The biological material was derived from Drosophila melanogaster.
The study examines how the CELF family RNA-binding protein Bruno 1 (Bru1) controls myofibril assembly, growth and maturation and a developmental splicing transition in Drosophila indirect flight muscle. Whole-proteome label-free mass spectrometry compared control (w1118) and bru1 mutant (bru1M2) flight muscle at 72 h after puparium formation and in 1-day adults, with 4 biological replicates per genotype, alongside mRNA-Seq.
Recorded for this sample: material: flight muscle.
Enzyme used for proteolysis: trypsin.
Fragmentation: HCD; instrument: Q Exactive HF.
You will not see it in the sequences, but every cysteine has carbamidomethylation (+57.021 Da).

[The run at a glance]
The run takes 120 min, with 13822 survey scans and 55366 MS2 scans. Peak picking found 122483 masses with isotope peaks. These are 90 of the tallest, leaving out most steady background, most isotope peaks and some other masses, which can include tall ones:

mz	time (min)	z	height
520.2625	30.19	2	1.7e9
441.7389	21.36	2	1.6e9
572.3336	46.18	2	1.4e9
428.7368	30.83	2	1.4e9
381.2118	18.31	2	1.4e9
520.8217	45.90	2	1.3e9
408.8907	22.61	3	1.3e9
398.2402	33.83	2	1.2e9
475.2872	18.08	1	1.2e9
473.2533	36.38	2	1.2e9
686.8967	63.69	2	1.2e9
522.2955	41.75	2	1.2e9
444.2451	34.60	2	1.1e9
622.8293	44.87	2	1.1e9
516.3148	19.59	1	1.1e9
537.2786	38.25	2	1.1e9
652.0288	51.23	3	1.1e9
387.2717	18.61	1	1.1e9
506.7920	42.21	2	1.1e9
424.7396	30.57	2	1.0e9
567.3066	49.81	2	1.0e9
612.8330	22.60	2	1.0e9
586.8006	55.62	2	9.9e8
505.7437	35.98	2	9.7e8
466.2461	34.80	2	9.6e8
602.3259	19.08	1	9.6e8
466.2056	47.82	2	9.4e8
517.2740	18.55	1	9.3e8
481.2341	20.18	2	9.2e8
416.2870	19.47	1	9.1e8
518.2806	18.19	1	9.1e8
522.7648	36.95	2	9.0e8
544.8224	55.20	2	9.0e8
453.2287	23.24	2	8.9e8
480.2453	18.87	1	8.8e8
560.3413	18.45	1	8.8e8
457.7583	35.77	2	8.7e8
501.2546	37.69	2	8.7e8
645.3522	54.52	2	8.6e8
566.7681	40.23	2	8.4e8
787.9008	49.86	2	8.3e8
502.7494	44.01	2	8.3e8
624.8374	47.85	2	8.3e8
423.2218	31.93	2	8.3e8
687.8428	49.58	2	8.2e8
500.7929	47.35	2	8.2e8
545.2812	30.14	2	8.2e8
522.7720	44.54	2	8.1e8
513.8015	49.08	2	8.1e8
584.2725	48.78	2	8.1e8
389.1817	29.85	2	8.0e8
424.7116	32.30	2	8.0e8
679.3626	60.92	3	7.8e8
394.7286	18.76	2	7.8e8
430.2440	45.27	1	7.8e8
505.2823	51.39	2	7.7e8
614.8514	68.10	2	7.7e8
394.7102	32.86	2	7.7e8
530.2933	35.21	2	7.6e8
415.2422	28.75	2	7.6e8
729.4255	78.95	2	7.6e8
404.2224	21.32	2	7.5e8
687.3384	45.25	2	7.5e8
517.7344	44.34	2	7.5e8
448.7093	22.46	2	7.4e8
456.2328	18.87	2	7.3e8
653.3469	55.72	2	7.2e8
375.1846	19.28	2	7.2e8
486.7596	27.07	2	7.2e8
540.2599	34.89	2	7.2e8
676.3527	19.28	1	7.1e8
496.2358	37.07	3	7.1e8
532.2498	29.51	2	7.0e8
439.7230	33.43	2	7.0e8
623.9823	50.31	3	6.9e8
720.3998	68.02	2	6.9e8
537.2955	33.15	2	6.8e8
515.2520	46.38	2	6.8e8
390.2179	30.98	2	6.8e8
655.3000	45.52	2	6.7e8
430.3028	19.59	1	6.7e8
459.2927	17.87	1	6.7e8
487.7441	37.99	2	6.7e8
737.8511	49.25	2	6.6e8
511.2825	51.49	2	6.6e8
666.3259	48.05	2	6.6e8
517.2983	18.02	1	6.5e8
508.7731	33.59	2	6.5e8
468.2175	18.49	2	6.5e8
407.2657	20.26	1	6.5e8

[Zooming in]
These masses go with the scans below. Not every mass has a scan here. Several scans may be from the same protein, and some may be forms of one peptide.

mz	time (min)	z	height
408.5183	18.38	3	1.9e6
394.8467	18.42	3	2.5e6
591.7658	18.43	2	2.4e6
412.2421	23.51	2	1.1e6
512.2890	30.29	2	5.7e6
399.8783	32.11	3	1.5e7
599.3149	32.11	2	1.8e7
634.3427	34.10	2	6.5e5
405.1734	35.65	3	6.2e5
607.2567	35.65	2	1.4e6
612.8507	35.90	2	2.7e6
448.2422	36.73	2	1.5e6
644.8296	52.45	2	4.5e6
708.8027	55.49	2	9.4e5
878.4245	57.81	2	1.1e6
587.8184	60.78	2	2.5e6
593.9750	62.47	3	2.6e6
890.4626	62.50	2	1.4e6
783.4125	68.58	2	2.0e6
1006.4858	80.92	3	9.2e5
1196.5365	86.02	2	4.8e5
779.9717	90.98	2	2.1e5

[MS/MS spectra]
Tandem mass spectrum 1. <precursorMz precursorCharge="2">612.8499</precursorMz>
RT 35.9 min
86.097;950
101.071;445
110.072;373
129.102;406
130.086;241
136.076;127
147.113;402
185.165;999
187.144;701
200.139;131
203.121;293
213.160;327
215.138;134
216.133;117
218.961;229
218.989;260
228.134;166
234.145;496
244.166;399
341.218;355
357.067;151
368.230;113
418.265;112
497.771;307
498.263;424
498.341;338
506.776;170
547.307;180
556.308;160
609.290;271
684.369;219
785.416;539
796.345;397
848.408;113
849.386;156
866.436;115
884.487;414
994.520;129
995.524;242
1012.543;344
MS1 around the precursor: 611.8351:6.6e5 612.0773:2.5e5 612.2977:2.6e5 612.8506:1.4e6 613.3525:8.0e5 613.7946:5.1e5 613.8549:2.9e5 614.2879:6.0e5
First choice: LVQVTHEALSK
How sure: 0.99
Fragment annotation: y(1) at 147.113, y(2) at 234.145, y(4) at 418.265, y(5) at 547.307, y(6) at 684.369, y(7) at 785.416, y(8) at 884.487, y(9) at 1012.543, y(9)^2+ at 506.776, y(10)^2+ at 556.308, b(2) at 213.160, b(3) at 341.218, y(1)-H2O at 129.102, y(1)-NH3 at 130.086, y(2)-H2O at 216.133, y(9)-NH3 at 995.524, y(9)-H2O^2+ at 497.771, y(9)-NH3^2+ at 498.263, a(2) at 185.165, internal VQ-CO at 200.139, internal VQ at 228.134, imm. L/I at 86.097, imm. Q at 101.071, imm. H at 110.072

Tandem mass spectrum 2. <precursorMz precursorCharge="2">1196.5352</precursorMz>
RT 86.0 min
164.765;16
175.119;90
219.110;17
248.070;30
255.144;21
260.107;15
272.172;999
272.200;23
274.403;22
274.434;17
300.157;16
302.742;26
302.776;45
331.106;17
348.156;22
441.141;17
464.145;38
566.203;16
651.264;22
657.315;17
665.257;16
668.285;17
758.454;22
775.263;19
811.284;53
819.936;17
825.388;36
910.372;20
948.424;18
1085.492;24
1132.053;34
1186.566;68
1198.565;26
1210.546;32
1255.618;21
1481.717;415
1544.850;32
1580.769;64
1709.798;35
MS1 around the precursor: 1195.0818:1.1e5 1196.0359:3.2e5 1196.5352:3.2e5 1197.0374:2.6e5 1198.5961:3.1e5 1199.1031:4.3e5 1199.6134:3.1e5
First choice: CSTDFAEVPSVLMEYFAGDPR with an M+1 precursor
How sure: 0.99
Fragment annotation: y(1) at 175.119, y(2) at 272.172, y(7) at 825.388, y(9) at 1085.492, y(10) at 1198.565, y(13) at 1481.717, y(14) at 1580.769, y(15) at 1709.798, b(2) at 248.070, b(4) at 464.145, b(7) at 811.284, b(8) at 910.372, y(2)-NH3 at 255.144, b(3)-H2O at 331.106, internal AEV at 300.157, internal FAE at 348.156

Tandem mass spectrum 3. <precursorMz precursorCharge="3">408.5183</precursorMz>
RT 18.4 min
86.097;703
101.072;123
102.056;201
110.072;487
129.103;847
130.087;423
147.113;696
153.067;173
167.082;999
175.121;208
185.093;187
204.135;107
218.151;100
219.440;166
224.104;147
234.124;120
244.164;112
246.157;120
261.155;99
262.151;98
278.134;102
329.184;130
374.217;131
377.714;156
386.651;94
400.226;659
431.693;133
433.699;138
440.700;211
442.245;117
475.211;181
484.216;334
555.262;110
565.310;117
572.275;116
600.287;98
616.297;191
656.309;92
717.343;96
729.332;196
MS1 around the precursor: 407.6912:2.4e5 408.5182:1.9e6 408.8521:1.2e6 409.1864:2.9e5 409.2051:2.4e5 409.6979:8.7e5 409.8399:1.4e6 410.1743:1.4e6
First choice: IEDHENSHSR
How sure: 0.99
Fragment annotation: y(1) at 175.121, y(2) at 262.151, y(5) at 600.287, y(6) at 729.332, y(7)^2+ at 433.699, imm. L/I at 86.097, imm. E at 102.056, imm. H at 110.072

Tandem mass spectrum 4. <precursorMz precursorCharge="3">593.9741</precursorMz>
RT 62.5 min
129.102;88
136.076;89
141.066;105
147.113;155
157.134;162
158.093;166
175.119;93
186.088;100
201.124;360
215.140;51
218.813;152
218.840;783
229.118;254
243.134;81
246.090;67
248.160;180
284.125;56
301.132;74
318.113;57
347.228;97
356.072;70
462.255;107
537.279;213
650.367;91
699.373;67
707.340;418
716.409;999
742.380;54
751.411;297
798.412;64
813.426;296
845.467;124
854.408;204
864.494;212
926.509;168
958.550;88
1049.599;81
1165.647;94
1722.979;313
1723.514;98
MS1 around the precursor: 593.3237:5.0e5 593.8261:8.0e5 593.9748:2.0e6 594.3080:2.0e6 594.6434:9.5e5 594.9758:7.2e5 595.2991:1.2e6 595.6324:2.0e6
First choice: AIYHTLNLFNMDVTK
How sure: 0.99
Fragment annotation: y(1) at 147.113, y(2) at 248.160, y(3) at 347.228, y(4) at 462.255, y(6) at 707.340, y(7) at 854.408, b(4)^2+ at 243.134, b(6) at 699.373, b(7) at 813.426, b(8) at 926.509, y(1)-H2O at 129.102, a(2) at 157.134, imm. Y at 136.076

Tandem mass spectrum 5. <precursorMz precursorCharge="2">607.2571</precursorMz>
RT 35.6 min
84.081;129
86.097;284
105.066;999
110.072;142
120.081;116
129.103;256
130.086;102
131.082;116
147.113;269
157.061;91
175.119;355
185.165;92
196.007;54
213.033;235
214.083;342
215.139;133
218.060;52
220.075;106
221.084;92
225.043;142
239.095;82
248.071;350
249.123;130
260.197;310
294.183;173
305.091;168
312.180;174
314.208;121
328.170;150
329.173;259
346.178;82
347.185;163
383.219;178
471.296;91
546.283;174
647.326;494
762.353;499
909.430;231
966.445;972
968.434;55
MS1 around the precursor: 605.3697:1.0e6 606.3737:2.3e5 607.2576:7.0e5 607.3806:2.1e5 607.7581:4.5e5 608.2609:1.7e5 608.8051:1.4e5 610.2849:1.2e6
First choice: SCGFDTYAHR
How sure: 0.99
Fragment annotation: y(1) at 175.119, y(2) at 312.180, y(3) at 383.219, y(4) at 546.283, y(5) at 647.326, y(6) at 762.353, y(7) at 909.430, y(8) at 966.445, b(2) at 248.071, b(3) at 305.091, a(2) at 220.075, internal CG at 218.060, imm. H at 110.072, imm. F at 120.081

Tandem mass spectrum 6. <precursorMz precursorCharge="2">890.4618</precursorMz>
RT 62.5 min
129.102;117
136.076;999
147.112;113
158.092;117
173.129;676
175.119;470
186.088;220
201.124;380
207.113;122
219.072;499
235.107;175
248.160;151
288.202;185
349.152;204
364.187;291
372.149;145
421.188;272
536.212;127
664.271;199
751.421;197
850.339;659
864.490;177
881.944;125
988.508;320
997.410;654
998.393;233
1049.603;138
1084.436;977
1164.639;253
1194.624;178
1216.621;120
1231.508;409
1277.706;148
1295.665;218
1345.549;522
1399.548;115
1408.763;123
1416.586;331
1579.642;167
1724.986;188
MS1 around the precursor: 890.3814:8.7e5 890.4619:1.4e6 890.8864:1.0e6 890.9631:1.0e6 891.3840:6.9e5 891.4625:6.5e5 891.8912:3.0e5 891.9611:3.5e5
First choice: AIYHTLNLFNMDVTK
How sure: 0.90
Fragment annotation: y(1) at 147.112, y(2) at 248.160, y(10) at 1194.624, y(11) at 1295.665, y(1)-H2O at 129.102, precursor-NH3^2+ at 881.944, imm. Y at 136.076
Apparently also in the isolation window: SIYANFSFGEQDMDR, 2+, precursor 890.38. Ions: y(1) at 175.119, b(2) at 201.124, b(3) at 364.187, y(3) at 421.188, y(4) at 536.212, y(5) at 664.271, y(7) at 850.339, y(8) at 997.410, y(9) at 1084.436, y(10) at 1231.508, y(11) at 1345.549, y(12) at 1416.586, y(13) at 1579.642

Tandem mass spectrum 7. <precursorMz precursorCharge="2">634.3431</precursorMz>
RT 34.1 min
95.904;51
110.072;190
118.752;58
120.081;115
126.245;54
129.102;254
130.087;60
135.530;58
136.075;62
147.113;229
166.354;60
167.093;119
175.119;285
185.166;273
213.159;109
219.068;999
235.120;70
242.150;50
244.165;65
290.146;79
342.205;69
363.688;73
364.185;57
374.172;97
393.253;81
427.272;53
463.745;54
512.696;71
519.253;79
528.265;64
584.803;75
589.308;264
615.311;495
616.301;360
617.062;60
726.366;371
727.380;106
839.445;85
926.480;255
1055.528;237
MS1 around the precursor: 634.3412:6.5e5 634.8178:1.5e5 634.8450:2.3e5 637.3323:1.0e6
First choice: VLESLHSNNVR
How sure: 0.99
Fragment annotation: y(1) at 175.119, y(5) at 589.308, y(6) at 726.366, y(6)^2+ at 363.688, y(7) at 839.445, y(8) at 926.480, y(8)^2+ at 463.745, y(9) at 1055.528, y(9)^2+ at 528.265, y(10)^2+ at 584.803, b(2) at 213.159, b(3) at 342.205, y(9)-H2O^2+ at 519.253, a(2) at 185.166, imm. H at 110.072

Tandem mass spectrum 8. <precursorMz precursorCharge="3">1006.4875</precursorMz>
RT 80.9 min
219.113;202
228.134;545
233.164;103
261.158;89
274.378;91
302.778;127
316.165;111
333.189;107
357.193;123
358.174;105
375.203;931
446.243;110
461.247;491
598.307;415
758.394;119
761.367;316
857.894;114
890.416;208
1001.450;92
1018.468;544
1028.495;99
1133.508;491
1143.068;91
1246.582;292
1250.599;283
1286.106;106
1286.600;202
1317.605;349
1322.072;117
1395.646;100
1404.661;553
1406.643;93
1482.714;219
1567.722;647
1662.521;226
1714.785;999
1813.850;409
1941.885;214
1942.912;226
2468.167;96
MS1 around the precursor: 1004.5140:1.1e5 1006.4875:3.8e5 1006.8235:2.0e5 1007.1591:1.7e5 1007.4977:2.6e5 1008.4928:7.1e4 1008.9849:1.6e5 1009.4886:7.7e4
First choice: NLFAASETQLQVFYSALDQEYHGASAR with an M+1 precursor
How sure: 0.95
Fragment annotation: y(3) at 333.189, y(5) at 461.247, y(6) at 598.307, y(7) at 761.367, y(8) at 890.416, y(9) at 1018.468, y(10) at 1133.508, y(11) at 1246.582, y(12) at 1317.605, y(13) at 1404.661, y(14) at 1567.722, y(15) at 1714.785, y(15)^2+ at 857.894, y(16) at 1813.850, y(17) at 1941.885, y(22)^2+ at 1250.599, y(23)^2+ at 1286.106, b(2) at 228.134, b(3) at 375.203, b(4) at 446.243, y(3)-NH3 at 316.165, y(9)-NH3 at 1001.450, b(3)-H2O at 357.193, b(3)-NH3 at 358.174, internal FA at 219.113, internal LF-CO at 233.164, internal LF at 261.158, y(23)^2+ 13C at 1286.600

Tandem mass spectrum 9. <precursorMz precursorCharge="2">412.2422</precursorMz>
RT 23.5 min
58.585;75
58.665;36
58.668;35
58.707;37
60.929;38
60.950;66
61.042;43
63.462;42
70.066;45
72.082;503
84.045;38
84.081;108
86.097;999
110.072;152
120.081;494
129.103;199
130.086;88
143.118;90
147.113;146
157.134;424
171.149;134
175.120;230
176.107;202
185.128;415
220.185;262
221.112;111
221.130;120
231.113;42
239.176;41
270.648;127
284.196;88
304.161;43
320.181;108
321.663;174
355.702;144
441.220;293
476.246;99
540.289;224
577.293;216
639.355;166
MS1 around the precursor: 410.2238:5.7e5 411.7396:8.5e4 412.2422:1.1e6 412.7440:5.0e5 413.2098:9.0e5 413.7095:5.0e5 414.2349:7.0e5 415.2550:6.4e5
First choice: LAVVHER
How sure: 0.99
Fragment annotation: y(1) at 175.120, y(2) at 304.161, y(3) at 441.220, y(4) at 540.289, y(4)^2+ at 270.648, y(5) at 639.355, y(5)^2+ at 320.181, y(6)^2+ at 355.702, b(2) at 185.128, b(3) at 284.196, a(2) at 157.134, imm. V at 72.082, imm. E-H2O at 84.045, imm. L/I at 86.097, imm. H at 110.072

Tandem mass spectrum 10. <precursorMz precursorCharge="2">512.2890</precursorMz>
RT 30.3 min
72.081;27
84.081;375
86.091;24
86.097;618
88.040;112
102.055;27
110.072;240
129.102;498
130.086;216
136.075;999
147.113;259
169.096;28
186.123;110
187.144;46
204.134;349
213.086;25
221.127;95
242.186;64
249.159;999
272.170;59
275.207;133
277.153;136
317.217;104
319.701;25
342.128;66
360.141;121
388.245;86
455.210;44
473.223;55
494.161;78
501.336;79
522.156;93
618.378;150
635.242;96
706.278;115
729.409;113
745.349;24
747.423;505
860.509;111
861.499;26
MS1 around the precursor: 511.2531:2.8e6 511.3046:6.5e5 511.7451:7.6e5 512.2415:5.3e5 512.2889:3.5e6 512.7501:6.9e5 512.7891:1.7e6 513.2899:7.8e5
First choice: YIETEIKK
How sure: 0.99
Fragment annotation: y(1) at 147.113, y(2) at 275.207, y(5) at 618.378, y(6) at 747.423, y(7) at 860.509, b(2) at 277.153, y(1)-H2O at 129.102, y(1)-NH3 at 130.086, y(6)-H2O at 729.409, a(2) at 249.159, internal IK at 242.186, internal ETE-H2O at 342.128, internal ETE at 360.141, internal IETE at 473.223, imm. K-NH3 at 84.081, imm. L/I at 86.097, imm. E at 102.055, imm. Y at 136.075

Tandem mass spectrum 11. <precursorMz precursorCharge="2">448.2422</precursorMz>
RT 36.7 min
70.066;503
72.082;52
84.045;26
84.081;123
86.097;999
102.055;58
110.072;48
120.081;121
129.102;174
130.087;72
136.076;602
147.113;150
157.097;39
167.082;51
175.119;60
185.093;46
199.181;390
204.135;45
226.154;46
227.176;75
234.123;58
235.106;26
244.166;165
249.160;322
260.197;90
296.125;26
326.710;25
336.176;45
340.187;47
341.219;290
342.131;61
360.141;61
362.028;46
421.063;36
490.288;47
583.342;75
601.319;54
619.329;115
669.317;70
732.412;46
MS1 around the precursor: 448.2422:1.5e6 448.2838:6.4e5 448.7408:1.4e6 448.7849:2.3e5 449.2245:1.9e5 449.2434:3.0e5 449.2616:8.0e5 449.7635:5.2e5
Compared with scan 10, this peptide measures about 128.09 Da lighter. The peaks in common include that scan's y(1). Shifted by that mass: scan 10's y(5) to 490.288 (y(4) here), y(6) to 619.329 (y(5) here), y(7) to 732.412 (y(6) here).
First choice: YIETEIK
How sure: 0.98
Fragment annotation: y(1) at 147.113, y(2) at 260.197, y(4) at 490.288, y(5) at 619.329, y(6) at 732.412, y(1)-H2O at 129.102, y(1)-NH3 at 130.087, y(5)-H2O at 601.319, a(2) at 249.160, internal ETE-H2O at 342.131, internal ETE at 360.141, imm. E-H2O at 84.045, imm. K-NH3 at 84.081, imm. L/I at 86.097, imm. E at 102.055, imm. Y at 136.076

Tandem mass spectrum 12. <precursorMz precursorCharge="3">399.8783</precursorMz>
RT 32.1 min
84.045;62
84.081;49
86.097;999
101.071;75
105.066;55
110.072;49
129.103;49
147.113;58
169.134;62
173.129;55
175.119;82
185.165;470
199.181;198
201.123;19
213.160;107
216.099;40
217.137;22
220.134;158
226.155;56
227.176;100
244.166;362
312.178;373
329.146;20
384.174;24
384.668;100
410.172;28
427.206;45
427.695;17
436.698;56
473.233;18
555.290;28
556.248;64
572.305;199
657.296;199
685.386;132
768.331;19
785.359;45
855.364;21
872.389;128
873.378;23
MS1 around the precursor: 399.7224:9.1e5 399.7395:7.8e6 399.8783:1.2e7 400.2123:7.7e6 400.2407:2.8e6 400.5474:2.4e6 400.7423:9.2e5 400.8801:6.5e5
First choice: LVLSQTEDHR
How sure: 0.99
Fragment annotation: y(1) at 175.119, y(2) at 312.178, y(3) at 427.206, y(4) at 556.248, y(5) at 657.296, y(6) at 785.359, y(7) at 872.389, y(7)^2+ at 436.698, b(2) at 213.160, y(3)-NH3 at 410.172, y(6)-NH3 at 768.331, y(6)-H2O^2+ at 384.174, y(6)-NH3^2+ at 384.668, y(7)-NH3 at 855.364, y(7)-H2O^2+ at 427.695, a(2) at 185.165, internal LS-CO at 173.129, internal LS at 201.123, internal SQ at 216.099, imm. E-H2O at 84.045, imm. L/I at 86.097, imm. Q at 101.071, imm. H at 110.072

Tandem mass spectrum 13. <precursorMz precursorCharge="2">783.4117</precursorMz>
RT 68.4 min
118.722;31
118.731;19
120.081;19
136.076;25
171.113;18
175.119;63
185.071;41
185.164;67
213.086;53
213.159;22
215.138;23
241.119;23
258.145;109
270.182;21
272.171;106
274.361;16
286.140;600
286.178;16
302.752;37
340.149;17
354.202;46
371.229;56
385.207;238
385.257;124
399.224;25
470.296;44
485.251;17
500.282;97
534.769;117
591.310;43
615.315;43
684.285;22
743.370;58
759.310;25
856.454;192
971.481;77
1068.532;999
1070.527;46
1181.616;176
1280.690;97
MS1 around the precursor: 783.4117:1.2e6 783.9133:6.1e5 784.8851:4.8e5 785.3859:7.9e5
First choice: DGIVLPDIQDDIPR
How sure: 0.99
Fragment annotation: y(1) at 175.119, y(2) at 272.171, y(3) at 385.257, y(4) at 500.282, y(5) at 615.315, y(6) at 743.370, y(7) at 856.454, y(8) at 971.481, y(9) at 1068.532, y(9)^2+ at 534.769, y(10) at 1181.616, y(10)^2+ at 591.310, y(11) at 1280.690, b(3) at 286.140, b(4) at 385.207, a(3) at 258.145, internal GI at 171.113, internal IV-CO at 185.164, internal PD at 213.086, internal IV at 213.159, internal GIV at 270.182, internal PDIQDD at 684.285

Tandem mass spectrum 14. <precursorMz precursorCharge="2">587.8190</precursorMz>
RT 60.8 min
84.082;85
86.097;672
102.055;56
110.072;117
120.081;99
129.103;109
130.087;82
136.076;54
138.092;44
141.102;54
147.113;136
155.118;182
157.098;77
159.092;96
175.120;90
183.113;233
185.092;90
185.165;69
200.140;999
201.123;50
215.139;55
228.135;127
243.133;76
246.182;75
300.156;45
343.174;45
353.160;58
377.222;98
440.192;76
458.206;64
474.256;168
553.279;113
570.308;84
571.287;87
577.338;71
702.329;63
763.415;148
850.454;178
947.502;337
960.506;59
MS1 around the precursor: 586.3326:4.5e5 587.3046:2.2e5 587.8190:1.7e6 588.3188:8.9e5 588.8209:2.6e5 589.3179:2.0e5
First choice: NLPSWSIMVK
How sure: 0.99
Fragment annotation: y(1) at 147.113, y(2) at 246.182, y(3) at 377.222, y(5) at 577.338, y(6) at 763.415, y(7) at 850.454, y(8) at 947.502, y(8)^2+ at 474.256, b(2) at 228.135, y(1)-H2O at 129.103, y(1)-NH3 at 130.087, a(2) at 200.140, internal PS-CO at 157.098, internal SI-H2O at 183.113, internal PS at 185.092, internal SI at 201.123, internal PSWS at 458.206, internal PSWSI at 571.287, internal PSWSIM at 702.329, imm. K-NH3 at 84.082, imm. L/I at 86.097, imm. W at 159.092

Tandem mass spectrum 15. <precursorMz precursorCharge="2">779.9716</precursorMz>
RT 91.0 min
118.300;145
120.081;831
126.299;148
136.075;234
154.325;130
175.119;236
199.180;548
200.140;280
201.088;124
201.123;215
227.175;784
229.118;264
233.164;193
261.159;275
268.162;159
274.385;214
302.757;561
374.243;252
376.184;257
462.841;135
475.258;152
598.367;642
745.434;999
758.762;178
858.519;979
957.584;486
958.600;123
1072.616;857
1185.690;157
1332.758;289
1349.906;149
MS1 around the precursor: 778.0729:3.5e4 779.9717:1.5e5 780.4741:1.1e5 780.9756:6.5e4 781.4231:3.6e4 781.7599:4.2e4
First choice: ILFLDVLFPLNVR
How sure: 0.99
Fragment annotation: y(1) at 175.119, y(5) at 598.367, y(6) at 745.434, y(7) at 858.519, y(8) at 957.584, y(9) at 1072.616, y(10) at 1185.690, y(11) at 1332.758, b(2) at 227.175, b(3) at 374.243, a(2) at 199.180, internal LD-CO at 201.123, internal LD at 229.118, internal LF-CO at 233.164, internal LF at 261.159, internal FLD at 376.184, imm. F at 120.081

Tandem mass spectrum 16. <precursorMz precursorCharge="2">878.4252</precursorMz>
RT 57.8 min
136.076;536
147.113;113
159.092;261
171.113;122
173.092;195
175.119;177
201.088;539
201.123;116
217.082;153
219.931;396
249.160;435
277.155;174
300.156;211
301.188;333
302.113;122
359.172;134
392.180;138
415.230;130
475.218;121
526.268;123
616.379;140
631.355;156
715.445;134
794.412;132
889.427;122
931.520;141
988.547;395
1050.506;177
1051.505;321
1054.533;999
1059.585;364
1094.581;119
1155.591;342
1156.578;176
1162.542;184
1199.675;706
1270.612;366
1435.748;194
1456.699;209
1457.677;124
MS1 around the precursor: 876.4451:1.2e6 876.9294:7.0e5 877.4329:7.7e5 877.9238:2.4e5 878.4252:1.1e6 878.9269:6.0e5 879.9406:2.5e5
First choice: AEVWDTPYYTNQLR
How sure: 0.99
Fragment annotation: y(1) at 175.119, y(5) at 631.355, y(6) at 794.412, y(8) at 1054.533, y(9) at 1155.591, y(10) at 1270.612, y(11) at 1456.699, b(2) at 201.088, b(3) at 300.156, a(2) at 173.092, internal DT at 217.082, internal WD at 302.113, imm. Y at 136.076, imm. W at 159.092

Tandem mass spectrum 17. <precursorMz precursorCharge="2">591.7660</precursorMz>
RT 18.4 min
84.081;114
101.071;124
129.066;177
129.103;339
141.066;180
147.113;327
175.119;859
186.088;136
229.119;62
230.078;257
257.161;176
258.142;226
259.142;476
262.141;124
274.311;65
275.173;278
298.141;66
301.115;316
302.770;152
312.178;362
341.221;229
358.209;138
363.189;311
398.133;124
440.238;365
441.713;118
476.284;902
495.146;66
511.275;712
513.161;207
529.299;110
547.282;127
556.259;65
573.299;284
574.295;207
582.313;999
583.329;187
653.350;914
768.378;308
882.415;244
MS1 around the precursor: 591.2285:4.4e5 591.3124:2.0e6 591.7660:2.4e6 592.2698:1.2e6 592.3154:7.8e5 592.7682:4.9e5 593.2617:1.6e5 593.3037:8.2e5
First choice: AGGDNDAAAQHR
How sure: 0.99
Fragment annotation: y(1) at 175.119, y(2) at 312.178, y(3) at 440.238, y(4) at 511.275, y(5) at 582.313, y(6) at 653.350, y(7) at 768.378, y(8) at 882.415, y(8)^2+ at 441.713, b(2) at 129.066, b(3) at 186.088, b(4) at 301.115, b(5)-NH3 at 398.133, b(6)-NH3 at 513.161, a(2) at 101.071, internal DN at 230.078

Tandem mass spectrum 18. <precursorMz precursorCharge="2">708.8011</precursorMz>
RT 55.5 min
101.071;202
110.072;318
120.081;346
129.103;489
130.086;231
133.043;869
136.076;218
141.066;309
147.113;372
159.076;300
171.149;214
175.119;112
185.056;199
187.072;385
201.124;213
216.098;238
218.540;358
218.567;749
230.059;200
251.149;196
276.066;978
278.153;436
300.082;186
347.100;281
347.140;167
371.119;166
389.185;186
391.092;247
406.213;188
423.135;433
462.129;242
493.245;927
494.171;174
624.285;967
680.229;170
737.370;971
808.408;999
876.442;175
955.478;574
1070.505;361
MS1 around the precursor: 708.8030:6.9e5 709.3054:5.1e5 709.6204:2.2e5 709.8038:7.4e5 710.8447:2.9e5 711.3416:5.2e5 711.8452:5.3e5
First choice: ADCDFALMSQMK
How sure: 0.99
Fragment annotation: y(1) at 147.113, y(2) at 278.153, y(3) at 406.213, y(4) at 493.245, y(5) at 624.285, y(6) at 737.370, y(7) at 808.408, y(8) at 955.478, y(9) at 1070.505, b(2) at 187.072, b(3) at 347.100, b(4) at 462.129, b(6) at 680.229, y(1)-H2O at 129.103, y(1)-NH3 at 130.086, y(3)-NH3 at 389.185, a(2) at 159.076, internal SQ at 216.098, internal DC at 276.066, internal MSQ at 347.140, internal DCD at 391.092, internal CDF at 423.135, internal CDFA at 494.171, imm. Q at 101.071, imm. F at 120.081, imm. C(cam) at 133.043

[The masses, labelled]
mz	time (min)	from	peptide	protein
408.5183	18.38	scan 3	IEDHENSHSR	Uggt
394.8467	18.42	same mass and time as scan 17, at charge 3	AGGDNDAAAQHR	Vha100-2
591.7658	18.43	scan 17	AGGDNDAAAQHR	Vha100-2
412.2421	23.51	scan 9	LAVVHER	Mipep
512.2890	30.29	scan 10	YIETEIKK	Vha100-2
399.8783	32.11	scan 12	LVLSQTEDHR	Vha100-2
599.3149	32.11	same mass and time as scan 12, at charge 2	LVLSQTEDHR	Vha100-2
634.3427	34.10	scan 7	VLESLHSNNVR	Uggt
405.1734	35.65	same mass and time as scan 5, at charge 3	SCGFDTYAHR	Mipep
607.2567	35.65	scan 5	SCGFDTYAHR	Mipep
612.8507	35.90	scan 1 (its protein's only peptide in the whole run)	LVQVTHEALSK	MAP1A (rests on one peptide)
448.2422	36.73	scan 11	YIETEIK	Vha100-2
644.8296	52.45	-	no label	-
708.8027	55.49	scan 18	ADCDFALMSQMK	Mipep
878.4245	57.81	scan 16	AEVWDTPYYTNQLR	Mipep
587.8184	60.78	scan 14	NLPSWSIMVK	Vha100-2
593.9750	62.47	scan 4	AIYHTLNLFNMDVTK	Vha100-2
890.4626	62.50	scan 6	AIYHTLNLFNMDVTK	Vha100-2
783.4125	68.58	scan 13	DGIVLPDIQDDIPR	Vha100-2
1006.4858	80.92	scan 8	NLFAASETQLQVFYSALDQEYHGASAR with an M+1 precursor	Mipep
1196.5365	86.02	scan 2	CSTDFAEVPSVLMEYFAGDPR with an M+1 precursor	Mipep
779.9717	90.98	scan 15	ILFLDVLFPLNVR	Uggt

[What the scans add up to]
- Scans 2, 5, 8, 9, 16 and 18: 6 peptides of SD07787p (Mipep, Q8T8Q1). These scans cover residues 276-285, 313-324, 335-348, 402-408, 500-520 and 548-574 of its 699 residues.
- Scans 3, 7 and 15: 3 peptides of UDP-glucose:glycoprotein glucosyltransferase (Uggt, Q09332). These scans cover residues 408-418, 1324-1336 and 1511-1520 of its 1548 residues.
- Scans 4, 6, 10, 11, 12, 13, 14 and 17: 7 peptides of V-type proton ATPase subunit a (Vha100-2, Q9VE75). These scans cover residues 67-88, 154-165, 270-279, 289-298 and 302-316 of its 834 residues.